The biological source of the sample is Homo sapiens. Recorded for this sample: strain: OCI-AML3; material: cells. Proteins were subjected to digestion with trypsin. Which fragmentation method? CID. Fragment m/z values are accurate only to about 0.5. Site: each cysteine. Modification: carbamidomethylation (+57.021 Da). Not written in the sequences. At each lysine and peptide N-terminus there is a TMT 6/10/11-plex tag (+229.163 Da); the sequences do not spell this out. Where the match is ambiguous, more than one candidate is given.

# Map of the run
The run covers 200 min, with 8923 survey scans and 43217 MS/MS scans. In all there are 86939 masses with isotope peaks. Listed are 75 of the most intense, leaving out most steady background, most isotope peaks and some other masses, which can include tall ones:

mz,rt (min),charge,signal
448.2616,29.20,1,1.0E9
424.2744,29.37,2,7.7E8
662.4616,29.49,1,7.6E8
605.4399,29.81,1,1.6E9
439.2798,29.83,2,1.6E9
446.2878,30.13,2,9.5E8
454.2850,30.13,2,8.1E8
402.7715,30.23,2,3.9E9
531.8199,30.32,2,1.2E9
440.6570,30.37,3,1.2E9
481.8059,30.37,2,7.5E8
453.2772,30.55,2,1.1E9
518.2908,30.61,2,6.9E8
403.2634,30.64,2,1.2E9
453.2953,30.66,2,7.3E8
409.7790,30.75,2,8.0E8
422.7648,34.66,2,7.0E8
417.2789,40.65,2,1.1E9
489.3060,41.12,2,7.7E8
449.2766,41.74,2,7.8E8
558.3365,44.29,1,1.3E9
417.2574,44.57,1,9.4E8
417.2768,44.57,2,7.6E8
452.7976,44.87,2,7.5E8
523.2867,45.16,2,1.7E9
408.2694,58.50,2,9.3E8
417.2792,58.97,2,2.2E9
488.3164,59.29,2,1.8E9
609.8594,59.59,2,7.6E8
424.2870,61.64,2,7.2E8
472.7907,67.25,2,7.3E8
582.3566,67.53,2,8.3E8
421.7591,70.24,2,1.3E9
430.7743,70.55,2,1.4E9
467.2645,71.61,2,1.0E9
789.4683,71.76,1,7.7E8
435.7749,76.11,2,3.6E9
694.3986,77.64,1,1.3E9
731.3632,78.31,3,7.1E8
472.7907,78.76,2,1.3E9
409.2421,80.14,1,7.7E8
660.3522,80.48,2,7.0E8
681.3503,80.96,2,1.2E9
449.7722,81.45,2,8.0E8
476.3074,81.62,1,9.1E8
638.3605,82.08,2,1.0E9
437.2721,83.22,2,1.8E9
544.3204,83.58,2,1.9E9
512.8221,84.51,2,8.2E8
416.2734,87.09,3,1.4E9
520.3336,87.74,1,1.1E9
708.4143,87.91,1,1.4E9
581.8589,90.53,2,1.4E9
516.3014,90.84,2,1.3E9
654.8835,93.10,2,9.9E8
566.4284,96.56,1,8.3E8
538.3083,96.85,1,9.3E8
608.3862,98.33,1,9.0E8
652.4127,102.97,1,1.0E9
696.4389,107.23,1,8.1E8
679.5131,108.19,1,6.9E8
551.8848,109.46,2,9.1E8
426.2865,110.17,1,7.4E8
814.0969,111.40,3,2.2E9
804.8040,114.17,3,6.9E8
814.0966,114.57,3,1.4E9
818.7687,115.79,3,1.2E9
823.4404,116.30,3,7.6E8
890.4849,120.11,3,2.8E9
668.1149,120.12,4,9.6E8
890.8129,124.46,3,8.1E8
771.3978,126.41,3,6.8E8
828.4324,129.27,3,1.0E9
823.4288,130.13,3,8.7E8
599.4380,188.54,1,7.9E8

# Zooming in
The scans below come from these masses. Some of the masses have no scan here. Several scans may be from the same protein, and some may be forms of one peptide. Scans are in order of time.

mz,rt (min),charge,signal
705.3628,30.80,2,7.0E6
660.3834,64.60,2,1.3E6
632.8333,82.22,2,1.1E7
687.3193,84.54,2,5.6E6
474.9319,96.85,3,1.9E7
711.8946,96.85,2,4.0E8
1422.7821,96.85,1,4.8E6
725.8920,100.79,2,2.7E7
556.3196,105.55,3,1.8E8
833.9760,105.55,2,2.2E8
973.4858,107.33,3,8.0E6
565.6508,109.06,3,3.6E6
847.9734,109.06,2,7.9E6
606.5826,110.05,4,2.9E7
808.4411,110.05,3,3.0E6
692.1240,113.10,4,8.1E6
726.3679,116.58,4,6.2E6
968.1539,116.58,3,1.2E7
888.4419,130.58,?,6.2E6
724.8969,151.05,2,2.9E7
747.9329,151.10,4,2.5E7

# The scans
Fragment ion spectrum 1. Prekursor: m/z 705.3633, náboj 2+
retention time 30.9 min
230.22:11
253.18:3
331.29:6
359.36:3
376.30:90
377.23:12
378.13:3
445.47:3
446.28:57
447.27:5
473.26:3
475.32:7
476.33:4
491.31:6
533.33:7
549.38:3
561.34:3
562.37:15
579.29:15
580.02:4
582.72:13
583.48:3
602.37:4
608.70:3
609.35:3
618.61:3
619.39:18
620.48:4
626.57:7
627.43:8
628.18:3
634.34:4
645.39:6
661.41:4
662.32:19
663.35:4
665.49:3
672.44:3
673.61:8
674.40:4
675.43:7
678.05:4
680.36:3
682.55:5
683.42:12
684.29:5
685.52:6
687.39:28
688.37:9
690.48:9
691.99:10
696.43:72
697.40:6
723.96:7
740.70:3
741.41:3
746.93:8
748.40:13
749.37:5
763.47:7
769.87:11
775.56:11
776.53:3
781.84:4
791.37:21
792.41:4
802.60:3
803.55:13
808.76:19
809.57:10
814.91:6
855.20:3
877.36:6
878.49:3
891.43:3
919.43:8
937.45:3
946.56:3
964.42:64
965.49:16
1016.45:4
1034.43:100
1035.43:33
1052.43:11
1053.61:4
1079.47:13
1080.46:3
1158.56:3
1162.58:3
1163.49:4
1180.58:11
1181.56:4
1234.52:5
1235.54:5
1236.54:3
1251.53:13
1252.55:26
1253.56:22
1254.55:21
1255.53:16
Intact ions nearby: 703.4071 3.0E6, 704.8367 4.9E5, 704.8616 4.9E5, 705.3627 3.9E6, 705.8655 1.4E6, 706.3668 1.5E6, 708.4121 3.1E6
Call: TDSEEQDK
Probability correct: 0.99
Competing matches: none in contention
Explained peaks:
mz,ion
376.30,y1+
491.31,y2+
619.39,y3+
748.40,y4+
877.36,y5+
964.42,y6+
1079.47,y7+
331.29,b1+
446.28,b2+
533.33,b3+
662.32,b4+
791.37,b5+
919.43,b6+
1034.43,b7+
473.26,y2-H2O+
602.37,y3-NH3+
946.56,y6-H2O+
1016.45,b7-H2O+
634.34,a4+
891.43,a6+
696.43,precursor-H2O++
377.23,y1+ isotope
447.27,b2+ isotope
620.48,y3+ isotope
663.35,b4+ isotope
749.37,y4+ isotope
792.41,b5+ isotope
878.49,y5+ isotope
965.49,y6+ isotope
1035.43,b7+ isotope
1080.46,y7+ isotope

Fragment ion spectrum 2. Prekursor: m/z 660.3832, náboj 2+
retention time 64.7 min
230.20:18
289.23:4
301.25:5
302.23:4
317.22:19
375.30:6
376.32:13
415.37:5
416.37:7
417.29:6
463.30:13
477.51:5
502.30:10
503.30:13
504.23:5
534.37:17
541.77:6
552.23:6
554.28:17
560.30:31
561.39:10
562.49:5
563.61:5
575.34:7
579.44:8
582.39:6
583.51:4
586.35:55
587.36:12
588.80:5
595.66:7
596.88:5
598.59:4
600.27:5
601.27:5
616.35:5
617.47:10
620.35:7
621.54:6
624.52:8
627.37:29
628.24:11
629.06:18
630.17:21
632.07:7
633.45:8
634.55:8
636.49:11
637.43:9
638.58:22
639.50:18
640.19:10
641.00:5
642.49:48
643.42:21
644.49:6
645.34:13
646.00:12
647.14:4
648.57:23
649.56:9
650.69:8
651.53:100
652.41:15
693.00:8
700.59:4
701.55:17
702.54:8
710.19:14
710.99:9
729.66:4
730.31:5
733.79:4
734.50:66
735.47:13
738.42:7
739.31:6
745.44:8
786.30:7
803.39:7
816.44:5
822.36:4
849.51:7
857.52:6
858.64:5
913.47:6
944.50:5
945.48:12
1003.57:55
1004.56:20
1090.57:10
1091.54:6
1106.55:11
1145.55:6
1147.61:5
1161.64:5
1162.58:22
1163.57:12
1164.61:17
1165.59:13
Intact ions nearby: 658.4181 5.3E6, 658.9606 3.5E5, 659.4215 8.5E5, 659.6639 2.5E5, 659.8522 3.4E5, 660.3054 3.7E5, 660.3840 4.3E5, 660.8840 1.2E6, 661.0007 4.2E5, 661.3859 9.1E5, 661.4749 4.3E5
Call: SPGDTVASK
Probability correct: 0.99
Competing matches: none in contention
Explained peaks:
mz,ion
376.32,y1+
463.30,y2+
534.37,y3+
633.45,y4+
734.50,y5+
849.51,y6+
1003.57,y8+
502.30,y8++
317.22,b1+
586.35,b4+
857.52,b7+
944.50,b8+
289.23,a1+
651.53,precursor-H2O++
587.36,b4+ isotope
735.47,y5+ isotope
1004.56,y8+ isotope

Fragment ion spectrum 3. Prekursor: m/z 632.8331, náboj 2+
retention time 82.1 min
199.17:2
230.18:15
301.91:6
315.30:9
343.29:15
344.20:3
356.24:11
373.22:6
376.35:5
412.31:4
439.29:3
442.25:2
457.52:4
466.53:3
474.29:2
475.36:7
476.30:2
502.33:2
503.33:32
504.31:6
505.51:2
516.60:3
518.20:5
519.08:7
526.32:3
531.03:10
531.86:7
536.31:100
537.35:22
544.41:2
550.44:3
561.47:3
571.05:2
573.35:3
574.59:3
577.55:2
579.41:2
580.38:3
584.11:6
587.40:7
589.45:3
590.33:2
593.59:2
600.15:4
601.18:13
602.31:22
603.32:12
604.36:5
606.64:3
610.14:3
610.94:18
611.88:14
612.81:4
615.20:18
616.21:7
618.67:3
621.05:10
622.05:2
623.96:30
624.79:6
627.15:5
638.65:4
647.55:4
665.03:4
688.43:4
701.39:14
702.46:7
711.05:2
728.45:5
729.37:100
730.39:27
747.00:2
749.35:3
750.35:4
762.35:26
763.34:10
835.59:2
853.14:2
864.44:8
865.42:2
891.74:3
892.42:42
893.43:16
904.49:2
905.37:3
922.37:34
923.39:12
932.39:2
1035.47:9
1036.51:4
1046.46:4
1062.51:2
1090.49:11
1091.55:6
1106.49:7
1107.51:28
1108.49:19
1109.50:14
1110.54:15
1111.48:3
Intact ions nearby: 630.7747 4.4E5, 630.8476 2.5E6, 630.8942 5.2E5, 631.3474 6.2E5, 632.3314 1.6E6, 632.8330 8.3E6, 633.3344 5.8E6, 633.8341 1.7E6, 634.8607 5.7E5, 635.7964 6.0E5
Call: LCPEYPTR
Probability correct: 0.99
Competing matches: none in contention
Explained peaks:
mz,ion
373.22,y3+
536.31,y4+
762.35,y6+
922.37,y7+
343.29,b1+
503.33,b2+
729.37,b4+
892.42,b5+
1090.49,b7+
356.24,y3-NH3+
905.37,y7-NH3+
315.30,a1+
475.36,a2+
701.39,a4+
864.44,a5+
623.96,precursor-H2O++
504.31,b2+ isotope
537.35,y4+ isotope
730.39,b4+ isotope
763.34,y6+ isotope
893.43,b5+ isotope
923.39,y7+ isotope
1091.55,b7+ isotope

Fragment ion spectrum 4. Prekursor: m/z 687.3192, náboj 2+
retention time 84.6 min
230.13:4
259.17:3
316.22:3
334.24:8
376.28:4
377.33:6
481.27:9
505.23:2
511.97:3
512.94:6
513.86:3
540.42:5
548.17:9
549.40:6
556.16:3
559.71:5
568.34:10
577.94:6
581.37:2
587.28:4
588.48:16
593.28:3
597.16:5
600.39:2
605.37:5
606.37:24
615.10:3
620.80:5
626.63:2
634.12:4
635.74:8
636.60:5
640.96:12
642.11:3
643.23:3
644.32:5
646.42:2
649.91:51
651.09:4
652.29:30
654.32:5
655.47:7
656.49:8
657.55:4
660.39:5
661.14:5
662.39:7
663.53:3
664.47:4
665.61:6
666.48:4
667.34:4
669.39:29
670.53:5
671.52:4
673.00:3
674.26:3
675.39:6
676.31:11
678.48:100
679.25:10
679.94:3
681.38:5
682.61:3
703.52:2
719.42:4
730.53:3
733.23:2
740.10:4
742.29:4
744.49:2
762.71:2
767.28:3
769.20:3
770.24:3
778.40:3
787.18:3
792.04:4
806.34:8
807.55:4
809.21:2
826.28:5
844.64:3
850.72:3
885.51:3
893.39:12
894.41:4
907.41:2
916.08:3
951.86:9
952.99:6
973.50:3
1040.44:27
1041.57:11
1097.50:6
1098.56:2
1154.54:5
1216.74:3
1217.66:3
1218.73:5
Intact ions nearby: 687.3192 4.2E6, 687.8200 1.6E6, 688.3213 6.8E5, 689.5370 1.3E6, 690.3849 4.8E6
Call: GGGFGGGSSFGGGSG
Probability correct: 0.99
Competing matches: none in contention
Explained peaks:
mz,ion
334.24,y5+
481.27,y6+
568.34,y7+
826.28,y11+
973.50,y12+
548.17,b4+
605.37,b5+
662.39,b6+
719.42,b7+
806.34,b8+
893.39,b9+
1040.44,b10+
1097.50,b11+
1154.54,b12+
587.28,b5-H2O+
644.32,b6-H2O+
678.48,precursor-H2O++
663.53,b6+ isotope
894.41,b9+ isotope
1041.57,b10+ isotope
1098.56,b11+ isotope

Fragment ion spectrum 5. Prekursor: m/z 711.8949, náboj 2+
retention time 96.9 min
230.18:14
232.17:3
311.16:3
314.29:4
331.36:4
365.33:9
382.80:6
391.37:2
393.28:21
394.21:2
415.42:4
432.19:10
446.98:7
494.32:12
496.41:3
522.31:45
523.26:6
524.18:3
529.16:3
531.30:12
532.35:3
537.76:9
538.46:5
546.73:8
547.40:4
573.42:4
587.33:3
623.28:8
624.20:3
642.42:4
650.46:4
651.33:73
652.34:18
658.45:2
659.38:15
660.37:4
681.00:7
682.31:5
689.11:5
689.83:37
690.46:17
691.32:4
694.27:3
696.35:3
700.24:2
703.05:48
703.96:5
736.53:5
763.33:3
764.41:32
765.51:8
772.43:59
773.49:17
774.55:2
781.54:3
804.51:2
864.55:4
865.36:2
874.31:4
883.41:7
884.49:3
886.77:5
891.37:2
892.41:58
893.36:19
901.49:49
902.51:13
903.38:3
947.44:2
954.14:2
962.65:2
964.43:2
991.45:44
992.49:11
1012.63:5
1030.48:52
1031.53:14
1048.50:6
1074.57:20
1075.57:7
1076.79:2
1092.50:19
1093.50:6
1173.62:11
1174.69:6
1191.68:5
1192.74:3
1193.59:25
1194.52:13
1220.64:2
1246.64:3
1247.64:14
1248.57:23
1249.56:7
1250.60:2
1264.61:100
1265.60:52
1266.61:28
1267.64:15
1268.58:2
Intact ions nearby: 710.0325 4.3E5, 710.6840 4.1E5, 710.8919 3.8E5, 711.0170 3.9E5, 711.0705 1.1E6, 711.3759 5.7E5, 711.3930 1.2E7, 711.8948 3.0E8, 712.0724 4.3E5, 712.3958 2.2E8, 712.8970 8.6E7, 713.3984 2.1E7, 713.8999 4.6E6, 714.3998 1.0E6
Call: YEELQVTVGR
Probability correct: 0.99
Competing matches: none in contention
Explained peaks:
mz,ion
232.17,y2+
432.19,y4+
531.30,y5+
659.38,y6+
772.43,y7+
901.49,y8+
1030.48,y9+
393.28,b1+
522.31,b2+
651.33,b3+
764.41,b4+
892.41,b5+
991.45,b6+
1092.50,b7+
1191.68,b8+
1248.57,b9+
642.42,y6-NH3+
883.41,y8-H2O+
1074.57,b7-H2O+
1173.62,b8-H2O+
365.33,a1+
494.32,a2+
623.28,a3+
1220.64,a9+
703.05,precursor-H2O++
394.21,b1+ isotope
523.26,b2+ isotope
532.35,y5+ isotope
652.34,b3+ isotope
660.37,y6+ isotope
765.51,b4+ isotope
773.49,y7+ isotope
893.36,b5+ isotope
902.51,y8+ isotope
992.49,b6+ isotope
1031.53,y9+ isotope
1093.50,b7+ isotope
1192.74,b8+ isotope
1249.56,b9+ isotope

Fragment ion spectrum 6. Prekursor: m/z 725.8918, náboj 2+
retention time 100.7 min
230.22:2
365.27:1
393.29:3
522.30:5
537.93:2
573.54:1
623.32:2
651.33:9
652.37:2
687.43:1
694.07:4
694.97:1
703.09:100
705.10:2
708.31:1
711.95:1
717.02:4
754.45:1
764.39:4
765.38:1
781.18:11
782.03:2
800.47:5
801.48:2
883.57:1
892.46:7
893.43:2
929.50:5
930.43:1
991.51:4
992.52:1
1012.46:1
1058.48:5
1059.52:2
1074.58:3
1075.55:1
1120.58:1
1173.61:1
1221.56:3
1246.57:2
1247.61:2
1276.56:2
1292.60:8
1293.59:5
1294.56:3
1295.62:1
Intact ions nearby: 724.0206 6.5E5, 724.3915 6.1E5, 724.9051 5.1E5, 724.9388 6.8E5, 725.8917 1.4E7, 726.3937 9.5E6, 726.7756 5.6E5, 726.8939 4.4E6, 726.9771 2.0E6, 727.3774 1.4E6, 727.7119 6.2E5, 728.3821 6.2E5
Relative to scan 5, this peptide measures about 27.99 Da heavier. The peaks in common include scan 5's b1+, b2+, b3+, b4+, b5+ and b6+. Shifted by that mass: that scan's b7+ to 1120.58, b9+ to 1276.56, y7+ to 800.47, y8+ to 929.50, y9+ to 1058.48.
Call: YEELQVT(+27.99)VGR
Probability correct: 0.75
Competing matches: none in contention
Explained peaks:
mz,ion
800.47,y7+
929.50,y8+
1058.48,y9+
393.29,b1+
522.30,b2+
651.33,b3+
764.39,b4+
892.46,b5+
991.51,b6+
1120.58,b7+
1276.56,b9+
717.02,precursor-H2O++
652.37,b3+ isotope
765.38,b4+ isotope
801.48,y7+ isotope
893.43,b5+ isotope
930.43,y8+ isotope
992.52,b6+ isotope
1059.52,y9+ isotope

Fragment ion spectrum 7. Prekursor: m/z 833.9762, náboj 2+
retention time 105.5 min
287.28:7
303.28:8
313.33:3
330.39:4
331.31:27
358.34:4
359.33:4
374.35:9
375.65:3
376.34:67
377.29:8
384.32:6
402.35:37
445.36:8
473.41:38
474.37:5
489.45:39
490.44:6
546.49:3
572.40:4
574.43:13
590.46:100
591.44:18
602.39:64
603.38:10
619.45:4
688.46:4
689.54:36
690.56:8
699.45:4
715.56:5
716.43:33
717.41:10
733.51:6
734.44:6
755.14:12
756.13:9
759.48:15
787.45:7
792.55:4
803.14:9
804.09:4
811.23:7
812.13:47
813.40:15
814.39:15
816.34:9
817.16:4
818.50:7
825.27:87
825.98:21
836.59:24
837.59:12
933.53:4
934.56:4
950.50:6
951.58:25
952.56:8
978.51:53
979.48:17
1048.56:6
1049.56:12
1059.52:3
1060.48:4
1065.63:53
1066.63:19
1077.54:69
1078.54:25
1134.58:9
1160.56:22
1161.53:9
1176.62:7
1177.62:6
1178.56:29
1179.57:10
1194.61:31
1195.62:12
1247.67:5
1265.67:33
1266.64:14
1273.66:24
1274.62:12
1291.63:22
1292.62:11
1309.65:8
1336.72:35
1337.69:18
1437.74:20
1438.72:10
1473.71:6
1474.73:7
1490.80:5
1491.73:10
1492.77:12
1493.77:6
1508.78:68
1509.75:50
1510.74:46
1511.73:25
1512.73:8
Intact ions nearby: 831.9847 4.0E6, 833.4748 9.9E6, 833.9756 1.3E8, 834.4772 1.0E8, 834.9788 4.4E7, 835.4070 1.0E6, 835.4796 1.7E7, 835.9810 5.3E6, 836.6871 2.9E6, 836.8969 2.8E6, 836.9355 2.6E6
Call: TAAENDFVTLK
Probability correct: 0.99
Competing matches: none in contention
Explained peaks:
mz,ion
376.34,y1+
489.45,y2+
590.46,y3+
689.54,y4+
836.59,y5+
951.58,y6+
1065.63,y7+
1194.61,y8+
1265.67,y9+
1336.72,y10+
331.31,b1+
402.35,b2+
473.41,b3+
602.39,b4+
716.43,b5+
978.51,b7+
1077.54,b8+
1178.56,b9+
1291.63,b10+
358.34,y1-H2O+
572.40,y3-H2O+
818.50,y5-H2O+
933.53,y6-H2O+
1048.56,y7-NH3+
1176.62,y8-H2O+
1247.67,y9-H2O+
384.32,b2-H2O+
699.45,b5-NH3+
813.40,b6-H2O+
1059.52,b8-H2O+
1060.48,b8-NH3+
1160.56,b9-H2O+
1273.66,b10-H2O+
303.28,a1+
374.35,a2+
445.36,a3+
574.43,a4+
688.46,a5+
950.50,a7+
1049.56,a8+
825.27,precursor-H2O++
377.29,y1+ isotope
474.37,b3+ isotope
490.44,y2+ isotope
591.44,y3+ isotope
603.38,b4+ isotope
690.56,y4+ isotope
717.41,b5+ isotope
837.59,y5+ isotope
952.56,y6+ isotope
979.48,b7+ isotope
1066.63,y7+ isotope
1078.54,b8+ isotope
1161.53,b9-H2O+ isotope
1179.57,b9+ isotope
1195.62,y8+ isotope
1266.64,y9+ isotope
1274.62,b10-H2O+ isotope
1292.62,b10+ isotope
1337.69,y10+ isotope

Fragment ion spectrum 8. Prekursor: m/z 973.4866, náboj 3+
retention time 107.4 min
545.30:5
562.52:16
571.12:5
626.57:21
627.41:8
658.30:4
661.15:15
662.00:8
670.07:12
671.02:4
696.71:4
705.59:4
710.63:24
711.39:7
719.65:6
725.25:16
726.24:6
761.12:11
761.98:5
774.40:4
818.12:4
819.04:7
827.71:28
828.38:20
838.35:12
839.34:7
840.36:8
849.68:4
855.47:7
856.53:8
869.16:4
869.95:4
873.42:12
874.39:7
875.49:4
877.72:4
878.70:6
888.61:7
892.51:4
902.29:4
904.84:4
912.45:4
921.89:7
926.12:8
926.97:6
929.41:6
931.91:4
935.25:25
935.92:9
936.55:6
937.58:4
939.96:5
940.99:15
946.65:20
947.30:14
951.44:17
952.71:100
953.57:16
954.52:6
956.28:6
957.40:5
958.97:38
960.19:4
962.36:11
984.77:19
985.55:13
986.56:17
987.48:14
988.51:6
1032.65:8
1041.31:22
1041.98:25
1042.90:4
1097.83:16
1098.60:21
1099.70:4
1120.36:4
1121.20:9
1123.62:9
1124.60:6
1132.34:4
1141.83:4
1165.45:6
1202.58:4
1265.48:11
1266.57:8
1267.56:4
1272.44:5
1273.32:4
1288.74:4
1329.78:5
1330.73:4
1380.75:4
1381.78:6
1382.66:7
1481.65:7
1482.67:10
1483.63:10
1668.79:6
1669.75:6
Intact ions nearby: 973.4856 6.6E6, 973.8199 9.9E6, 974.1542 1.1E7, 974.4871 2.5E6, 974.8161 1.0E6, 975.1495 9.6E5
Call: DAEISQIHQSVTDTNVILSM(+15.99)DNSR
Probability correct: 0.99
Competing matches: none in contention
Explained peaks:
mz,ion
725.25,y6+
838.35,y7+
951.44,y8+
1265.48,y11+
1380.75,y12+
1481.65,y13+
545.30,b3+
658.30,b4+
873.42,b6+
986.56,b7+
1123.62,b8+
562.52,b8++
626.57,b9++
670.07,b10++
827.71,b13++
935.25,b15++
984.77,b16++
1041.31,b17++
1097.83,b18++
855.47,b6-H2O+
761.12,b12-H2O++
726.24,y6+ isotope
839.34,y7+ isotope
874.39,b6+ isotope
1124.60,b8+ isotope
1266.57,y11+ isotope

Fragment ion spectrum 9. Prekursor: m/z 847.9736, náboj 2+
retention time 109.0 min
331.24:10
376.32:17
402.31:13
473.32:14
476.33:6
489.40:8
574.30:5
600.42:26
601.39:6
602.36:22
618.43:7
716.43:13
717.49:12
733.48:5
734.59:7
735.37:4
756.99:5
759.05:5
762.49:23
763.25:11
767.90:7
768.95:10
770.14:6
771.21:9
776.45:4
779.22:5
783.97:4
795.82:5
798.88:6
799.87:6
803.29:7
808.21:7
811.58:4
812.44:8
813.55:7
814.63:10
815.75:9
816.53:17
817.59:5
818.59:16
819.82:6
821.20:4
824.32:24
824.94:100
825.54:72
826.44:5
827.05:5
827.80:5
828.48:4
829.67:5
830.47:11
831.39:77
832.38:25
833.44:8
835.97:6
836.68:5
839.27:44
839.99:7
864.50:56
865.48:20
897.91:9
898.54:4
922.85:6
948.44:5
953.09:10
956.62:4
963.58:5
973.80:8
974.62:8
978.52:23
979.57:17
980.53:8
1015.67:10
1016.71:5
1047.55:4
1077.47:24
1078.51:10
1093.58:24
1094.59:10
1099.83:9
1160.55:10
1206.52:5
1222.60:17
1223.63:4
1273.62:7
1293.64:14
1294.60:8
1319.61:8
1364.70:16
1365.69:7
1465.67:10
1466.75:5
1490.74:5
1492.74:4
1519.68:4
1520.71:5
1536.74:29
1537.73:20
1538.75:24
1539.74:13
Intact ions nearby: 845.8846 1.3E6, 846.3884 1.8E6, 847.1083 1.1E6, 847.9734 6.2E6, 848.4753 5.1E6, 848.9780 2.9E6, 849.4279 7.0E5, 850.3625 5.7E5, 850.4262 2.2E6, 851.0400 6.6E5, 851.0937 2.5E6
Compared with scan 7, this peptide measures about 27.99 Da heavier. Recurring here: scan 7's b2+, b3+, b4+, b5+, b7+, b8+, y1+ and y2+. Moved by the same mass: that scan's b9+ to 1206.52, b10+ to 1319.61, y3+ to 618.43, y4+ to 717.49, y5+ to 864.50.
Call: TAAENDFVT(+27.99)LK
Probability correct: 0.90
Competing matches: none in contention
Explained peaks:
mz,ion
376.32,y1+
489.40,y2+
618.43,y3+
717.49,y4+
864.50,y5+
979.57,y6+
1093.58,y7+
1222.60,y8+
1293.64,y9+
1364.70,y10+
331.24,b1+
402.31,b2+
473.32,b3+
602.36,b4+
716.43,b5+
831.39,b6+
978.52,b7+
1077.47,b8+
1206.52,b9+
1319.61,b10+
600.42,y3-H2O+
574.30,a4+
839.27,precursor-H2O++
832.38,b6+ isotope
865.48,y5+ isotope
980.53,y6+ isotope
1078.51,b8+ isotope
1094.59,y7+ isotope
1223.63,y8+ isotope
1294.60,y9+ isotope
1365.69,y10+ isotope

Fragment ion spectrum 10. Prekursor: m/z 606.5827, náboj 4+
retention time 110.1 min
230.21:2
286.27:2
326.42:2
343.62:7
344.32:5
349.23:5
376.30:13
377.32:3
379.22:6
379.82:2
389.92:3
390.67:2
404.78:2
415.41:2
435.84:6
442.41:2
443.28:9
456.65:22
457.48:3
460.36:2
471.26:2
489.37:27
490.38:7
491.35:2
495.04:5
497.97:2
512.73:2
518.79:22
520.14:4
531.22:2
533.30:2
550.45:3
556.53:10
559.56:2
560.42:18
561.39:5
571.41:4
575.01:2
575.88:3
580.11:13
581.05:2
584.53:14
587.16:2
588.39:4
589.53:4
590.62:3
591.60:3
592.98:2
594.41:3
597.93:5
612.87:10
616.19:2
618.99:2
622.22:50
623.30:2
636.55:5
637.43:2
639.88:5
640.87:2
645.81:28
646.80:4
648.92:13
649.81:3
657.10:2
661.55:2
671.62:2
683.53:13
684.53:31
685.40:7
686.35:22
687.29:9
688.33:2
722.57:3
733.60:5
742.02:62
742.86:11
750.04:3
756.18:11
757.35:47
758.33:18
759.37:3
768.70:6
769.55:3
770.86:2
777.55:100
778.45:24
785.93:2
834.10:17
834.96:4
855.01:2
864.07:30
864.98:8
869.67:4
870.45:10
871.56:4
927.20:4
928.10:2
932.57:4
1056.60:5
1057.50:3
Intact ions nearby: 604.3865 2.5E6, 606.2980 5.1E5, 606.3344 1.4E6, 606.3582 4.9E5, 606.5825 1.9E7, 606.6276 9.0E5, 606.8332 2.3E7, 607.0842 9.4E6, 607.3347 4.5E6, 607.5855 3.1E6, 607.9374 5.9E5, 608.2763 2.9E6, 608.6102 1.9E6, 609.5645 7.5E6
Call: NVQDAIADAEQRGEHALK
Probability correct: 0.99
Competing matches: none in contention
Explained peaks:
mz,ion
376.30,y1+
489.37,y2+
560.42,y3+
584.53,y8++
648.92,y9++
684.53,y10++
456.65,y10+++
742.02,y11++
777.55,y12++
518.79,y12+++
834.10,y13++
556.53,y13+++
869.67,y14++
580.11,y14+++
443.28,b2+
571.41,b3+
686.35,b4+
757.35,b5+
870.45,b6+
1056.60,b8+
864.07,b14++
932.57,b15++
622.22,b15+++
645.81,b16+++
683.53,b17+++
377.32,y1+ isotope
490.38,y2+ isotope
561.39,y3+ isotope
687.29,b4+ isotope
758.33,b5+ isotope
871.56,b6+ isotope
1057.50,b8+ isotope

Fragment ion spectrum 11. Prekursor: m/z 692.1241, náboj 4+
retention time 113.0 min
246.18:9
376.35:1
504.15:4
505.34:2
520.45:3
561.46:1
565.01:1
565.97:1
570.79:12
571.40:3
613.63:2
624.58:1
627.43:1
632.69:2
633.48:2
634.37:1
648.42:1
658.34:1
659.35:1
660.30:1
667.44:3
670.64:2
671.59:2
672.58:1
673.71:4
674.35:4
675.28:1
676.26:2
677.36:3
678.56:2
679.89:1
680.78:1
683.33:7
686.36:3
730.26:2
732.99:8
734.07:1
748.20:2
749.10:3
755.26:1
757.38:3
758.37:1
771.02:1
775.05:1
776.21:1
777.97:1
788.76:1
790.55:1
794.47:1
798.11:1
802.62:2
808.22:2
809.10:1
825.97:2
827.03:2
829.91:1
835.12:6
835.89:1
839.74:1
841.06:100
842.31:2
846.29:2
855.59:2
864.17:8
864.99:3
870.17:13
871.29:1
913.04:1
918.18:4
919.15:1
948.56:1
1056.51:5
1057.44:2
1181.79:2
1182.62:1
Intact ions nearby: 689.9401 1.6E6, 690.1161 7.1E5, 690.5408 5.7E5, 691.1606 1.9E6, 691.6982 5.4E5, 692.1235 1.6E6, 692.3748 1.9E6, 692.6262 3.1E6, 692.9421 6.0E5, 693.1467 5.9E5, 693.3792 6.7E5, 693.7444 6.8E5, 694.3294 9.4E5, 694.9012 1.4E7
Compared with scan 10, this peptide measures about 342.17 Da heavier. The peaks in common include scan 10's b3+, b4+, b5+, b8+ and b14++. Moved by the same mass, divided by the ion's charge: that scan's y10+++ to 570.79 (y13+++ here), y12+++ to 632.69 (y15+++ here).
Call: NVQDAIADAEQRGEHALKDAR
Probability correct: 0.99
Competing matches: none in contention
Explained peaks:
mz,ion
246.18,y2+
520.45,y7++
570.79,y13+++
632.69,y15+++
571.40,b3+
686.36,b4+
757.38,b5+
1056.51,b8+
864.17,b14++
841.06,b19+++
758.37,b5+ isotope
1057.44,b8+ isotope

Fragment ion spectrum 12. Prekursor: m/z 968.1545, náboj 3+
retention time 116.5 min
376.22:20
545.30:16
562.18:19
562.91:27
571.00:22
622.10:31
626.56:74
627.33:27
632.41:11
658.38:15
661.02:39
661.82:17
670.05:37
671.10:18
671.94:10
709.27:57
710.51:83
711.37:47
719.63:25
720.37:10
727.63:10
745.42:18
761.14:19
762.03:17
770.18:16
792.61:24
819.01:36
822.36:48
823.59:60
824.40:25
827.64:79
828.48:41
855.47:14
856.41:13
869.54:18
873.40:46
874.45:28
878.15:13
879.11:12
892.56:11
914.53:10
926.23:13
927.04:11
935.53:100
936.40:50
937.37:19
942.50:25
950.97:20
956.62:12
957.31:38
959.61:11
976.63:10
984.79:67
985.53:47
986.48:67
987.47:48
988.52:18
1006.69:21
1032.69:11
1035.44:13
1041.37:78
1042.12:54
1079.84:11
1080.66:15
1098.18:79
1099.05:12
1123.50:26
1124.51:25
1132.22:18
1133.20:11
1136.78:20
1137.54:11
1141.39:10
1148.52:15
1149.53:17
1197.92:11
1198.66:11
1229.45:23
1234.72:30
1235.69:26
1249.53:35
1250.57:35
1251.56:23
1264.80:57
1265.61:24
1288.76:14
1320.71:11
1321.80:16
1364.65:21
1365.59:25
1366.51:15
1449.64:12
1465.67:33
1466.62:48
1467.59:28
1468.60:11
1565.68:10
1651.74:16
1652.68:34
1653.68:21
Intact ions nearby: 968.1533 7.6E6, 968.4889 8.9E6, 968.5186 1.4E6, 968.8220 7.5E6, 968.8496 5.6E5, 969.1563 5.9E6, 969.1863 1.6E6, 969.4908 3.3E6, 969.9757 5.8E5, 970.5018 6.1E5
Against scan 8, the neutral mass is about 16.00 Da lighter. The peaks in common include that scan's b4+, b6+, b7+, b9++, b10++, b13++, b16++ and b17++. Moved by the same mass: scan 8's y6+ to 709.27, y7+ to 822.36, y8+ to 935.53, y11+ to 1249.53, y12+ to 1364.65.
Call: DAEISQIHQSVTDTNVILSMDNSR
Probability correct: 0.99
Competing matches: none in contention
Explained peaks:
mz,ion
376.22,y3+
622.10,y5+
709.27,y6+
822.36,y7+
935.53,y8+
1148.52,y10+
1249.53,y11+
1364.65,y12+
1465.67,y13+
1651.74,y15+
1079.84,y19++
545.30,b3+
658.38,b4+
745.42,b5+
873.40,b6+
986.48,b7+
626.56,b9++
670.05,b10++
770.18,b12++
827.64,b13++
878.15,b14++
984.79,b16++
1041.37,b17++
1141.39,b19++
855.47,b6-H2O+
1132.22,b19-H2O++
1123.50,b8+ or y20++
874.45,b6+ isotope
936.40,y8+ isotope
987.47,b7+ isotope

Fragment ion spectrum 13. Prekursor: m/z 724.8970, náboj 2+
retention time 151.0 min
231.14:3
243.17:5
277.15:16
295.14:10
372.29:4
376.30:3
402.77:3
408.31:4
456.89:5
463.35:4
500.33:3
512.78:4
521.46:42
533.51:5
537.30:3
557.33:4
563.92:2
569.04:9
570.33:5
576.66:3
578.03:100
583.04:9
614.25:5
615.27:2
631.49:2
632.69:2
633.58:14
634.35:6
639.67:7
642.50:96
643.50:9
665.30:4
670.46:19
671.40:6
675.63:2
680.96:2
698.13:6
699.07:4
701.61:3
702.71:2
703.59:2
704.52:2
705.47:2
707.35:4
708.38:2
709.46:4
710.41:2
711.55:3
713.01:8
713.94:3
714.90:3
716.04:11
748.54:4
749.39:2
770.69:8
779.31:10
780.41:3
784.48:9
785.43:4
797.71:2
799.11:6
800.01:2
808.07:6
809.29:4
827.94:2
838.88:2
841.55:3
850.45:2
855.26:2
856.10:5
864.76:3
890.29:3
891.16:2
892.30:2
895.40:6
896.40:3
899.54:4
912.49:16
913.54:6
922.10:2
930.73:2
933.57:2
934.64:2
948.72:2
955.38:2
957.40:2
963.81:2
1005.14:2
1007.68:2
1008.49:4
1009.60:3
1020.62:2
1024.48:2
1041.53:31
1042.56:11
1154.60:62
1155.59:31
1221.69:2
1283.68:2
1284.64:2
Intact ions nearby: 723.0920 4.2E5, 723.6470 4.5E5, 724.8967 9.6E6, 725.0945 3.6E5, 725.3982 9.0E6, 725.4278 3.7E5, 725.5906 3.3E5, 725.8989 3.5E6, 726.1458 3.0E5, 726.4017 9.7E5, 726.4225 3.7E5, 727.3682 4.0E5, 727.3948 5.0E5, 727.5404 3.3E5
Call: VDLLNQEIEF
Probability correct: 0.99
Competing matches: none in contention
Explained peaks:
mz,ion
295.14,y2+
408.31,y3+
537.30,y4+
665.30,y5+
779.31,y6+
557.33,b3+
670.46,b4+
784.48,b5+
912.49,b6+
1041.53,b7+
1154.60,b8+
1283.68,b9+
277.15,y2-H2O+
895.40,b6-NH3+
642.50,a4+
716.04,precursor-H2O++
671.40,b4+ isotope
780.41,y6+ isotope
785.43,b5+ isotope
896.40,b6-NH3+ isotope
913.54,b6+ isotope
1042.56,b7+ isotope
1155.59,b8+ isotope

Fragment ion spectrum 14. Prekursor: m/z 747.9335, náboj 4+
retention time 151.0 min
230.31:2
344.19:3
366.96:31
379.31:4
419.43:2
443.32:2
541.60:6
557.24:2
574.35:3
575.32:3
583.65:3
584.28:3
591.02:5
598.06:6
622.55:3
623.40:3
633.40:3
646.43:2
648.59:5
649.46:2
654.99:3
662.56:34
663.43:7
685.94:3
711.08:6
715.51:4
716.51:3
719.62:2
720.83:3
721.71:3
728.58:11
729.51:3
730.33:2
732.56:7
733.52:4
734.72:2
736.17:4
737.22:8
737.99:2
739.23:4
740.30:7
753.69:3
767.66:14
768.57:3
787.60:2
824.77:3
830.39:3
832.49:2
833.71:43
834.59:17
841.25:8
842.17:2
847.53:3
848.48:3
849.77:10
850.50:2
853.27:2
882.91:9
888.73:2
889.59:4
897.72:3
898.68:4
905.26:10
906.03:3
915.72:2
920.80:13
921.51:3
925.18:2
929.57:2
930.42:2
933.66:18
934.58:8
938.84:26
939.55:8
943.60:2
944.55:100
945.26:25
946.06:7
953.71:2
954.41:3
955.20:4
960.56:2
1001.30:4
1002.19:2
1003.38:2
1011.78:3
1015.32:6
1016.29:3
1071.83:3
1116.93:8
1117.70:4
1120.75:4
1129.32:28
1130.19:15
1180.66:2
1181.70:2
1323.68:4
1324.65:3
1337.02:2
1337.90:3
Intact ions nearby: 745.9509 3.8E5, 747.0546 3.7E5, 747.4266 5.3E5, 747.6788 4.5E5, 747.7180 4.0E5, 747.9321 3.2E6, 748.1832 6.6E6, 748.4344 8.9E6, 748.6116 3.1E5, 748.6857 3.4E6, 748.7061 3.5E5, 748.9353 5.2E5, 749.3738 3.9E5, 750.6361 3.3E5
Call: NVGTRPINLEPIFQGYIDSLKR
Probability correct: 0.99
Competing matches: none in contention
Explained peaks:
mz,ion
732.56,y4+
366.96,y4++
847.53,y5+
960.56,y6+
1180.66,y8+
728.58,y10++
833.71,y12++
1116.93,y17++
849.77,y20+++
882.91,y21+++
344.19,b1+
443.32,b2+
662.56,b10++
767.66,b12++
905.26,b14++
933.66,b15++
1129.32,b18++
938.84,b21+++
733.52,y4+ isotope

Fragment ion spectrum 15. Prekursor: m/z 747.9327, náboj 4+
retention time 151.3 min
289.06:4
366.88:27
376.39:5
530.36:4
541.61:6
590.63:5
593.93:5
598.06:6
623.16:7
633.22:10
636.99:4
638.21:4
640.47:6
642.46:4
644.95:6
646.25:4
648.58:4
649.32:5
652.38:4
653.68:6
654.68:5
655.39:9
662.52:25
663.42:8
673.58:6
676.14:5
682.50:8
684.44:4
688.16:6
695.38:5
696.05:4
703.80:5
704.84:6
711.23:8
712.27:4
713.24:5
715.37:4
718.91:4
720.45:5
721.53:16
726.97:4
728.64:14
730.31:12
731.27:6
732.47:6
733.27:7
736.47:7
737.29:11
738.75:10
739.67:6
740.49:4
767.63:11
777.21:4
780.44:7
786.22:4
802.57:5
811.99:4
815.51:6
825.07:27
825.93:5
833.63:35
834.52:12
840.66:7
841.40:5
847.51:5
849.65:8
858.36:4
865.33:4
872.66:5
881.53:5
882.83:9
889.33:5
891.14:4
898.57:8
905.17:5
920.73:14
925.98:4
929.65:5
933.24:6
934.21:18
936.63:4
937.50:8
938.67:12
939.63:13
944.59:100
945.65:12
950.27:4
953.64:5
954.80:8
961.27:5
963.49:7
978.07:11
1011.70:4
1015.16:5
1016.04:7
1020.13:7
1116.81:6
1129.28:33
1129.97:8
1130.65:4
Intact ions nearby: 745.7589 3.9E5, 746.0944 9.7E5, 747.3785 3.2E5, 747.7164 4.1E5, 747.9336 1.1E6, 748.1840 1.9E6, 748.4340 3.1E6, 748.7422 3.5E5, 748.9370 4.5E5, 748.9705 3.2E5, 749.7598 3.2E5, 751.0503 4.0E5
The same precursor as scan 14 and at about the same time. Recurring here: scan 14's b10++, b12++, b18++, y4++, y5+, y10++, y12++ and y21+++.
Call: NVGTRPINLEPIFQGYIDSLKR
Probability correct: 0.99
Competing matches: none in contention
Explained peaks:
mz,ion
366.88,y4++
847.51,y5+
728.64,y10++
833.63,y12++
882.83,y21+++
662.52,b10++
711.23,b11++
767.63,b12++
1129.28,b18++
939.63,a7+

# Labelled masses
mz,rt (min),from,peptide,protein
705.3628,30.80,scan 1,TDSEEQDK,POLE3
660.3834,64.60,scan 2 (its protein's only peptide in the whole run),SPGDTVASK,F2RL3 (rests on one peptide)
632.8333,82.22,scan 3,LCPEYPTR,P2RX7
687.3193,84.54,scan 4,GGGFGGGSSFGGGSG,"KRT2 (or a close relative), a contaminant"
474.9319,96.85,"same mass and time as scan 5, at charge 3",YEELQVTVGR,"KRT2 (or a close relative), a contaminant"
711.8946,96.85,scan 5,YEELQVTVGR,"KRT2 (or a close relative), a contaminant"
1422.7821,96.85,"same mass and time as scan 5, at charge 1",YEELQVTVGR,"KRT2 (or a close relative), a contaminant"
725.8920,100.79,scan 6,YEELQVT(+27.99)VGR (uncertain),"KRT2 (or a close relative), a contaminant, if the peptide is right"
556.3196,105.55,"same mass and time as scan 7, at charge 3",TAAENDFVTLK,"KRT2 (or a close relative), a contaminant"
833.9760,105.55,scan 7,TAAENDFVTLK,"KRT2 (or a close relative), a contaminant"
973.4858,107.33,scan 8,DAEISQIHQSVTDTNVILSM(+15.99)DNSR,"KRT2 (or a close relative), a contaminant"
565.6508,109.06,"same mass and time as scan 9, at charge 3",TAAENDFVT(+27.99)LK,"KRT2 (or a close relative), a contaminant"
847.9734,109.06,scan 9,TAAENDFVT(+27.99)LK,"KRT2 (or a close relative), a contaminant"
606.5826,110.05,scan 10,NVQDAIADAEQRGEHALK,"KRT2 (or a close relative), a contaminant"
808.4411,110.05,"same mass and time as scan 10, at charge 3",NVQDAIADAEQRGEHALK,"KRT2 (or a close relative), a contaminant"
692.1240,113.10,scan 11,NVQDAIADAEQRGEHALKDAR,"KRT2 (or a close relative), a contaminant"
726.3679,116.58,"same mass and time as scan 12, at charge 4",DAEISQIHQSVTDTNVILSMDNSR,"KRT2 (or a close relative), a contaminant"
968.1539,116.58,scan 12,DAEISQIHQSVTDTNVILSMDNSR,"KRT2 (or a close relative), a contaminant"
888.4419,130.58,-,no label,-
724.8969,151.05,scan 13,VDLLNQEIEF,"KRT2 (or a close relative), a contaminant"
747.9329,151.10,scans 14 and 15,NVGTRPINLEPIFQGYIDSLKR,"KRT2 (or a close relative), a contaminant"

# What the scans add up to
- Scans 4, 5, 7, 8, 9, 10, 11, 12, 13, 14 and 15: 8 peptides of Keratin, type II cytoskeletal 2 epidermal (KRT2, P35908), a common contaminant. These scans cover residues 93-107, 217-238, 276-286, 303-312, 318-341, 375-384 and 419-439 of its 639 residues. Scan 6 may belong here too.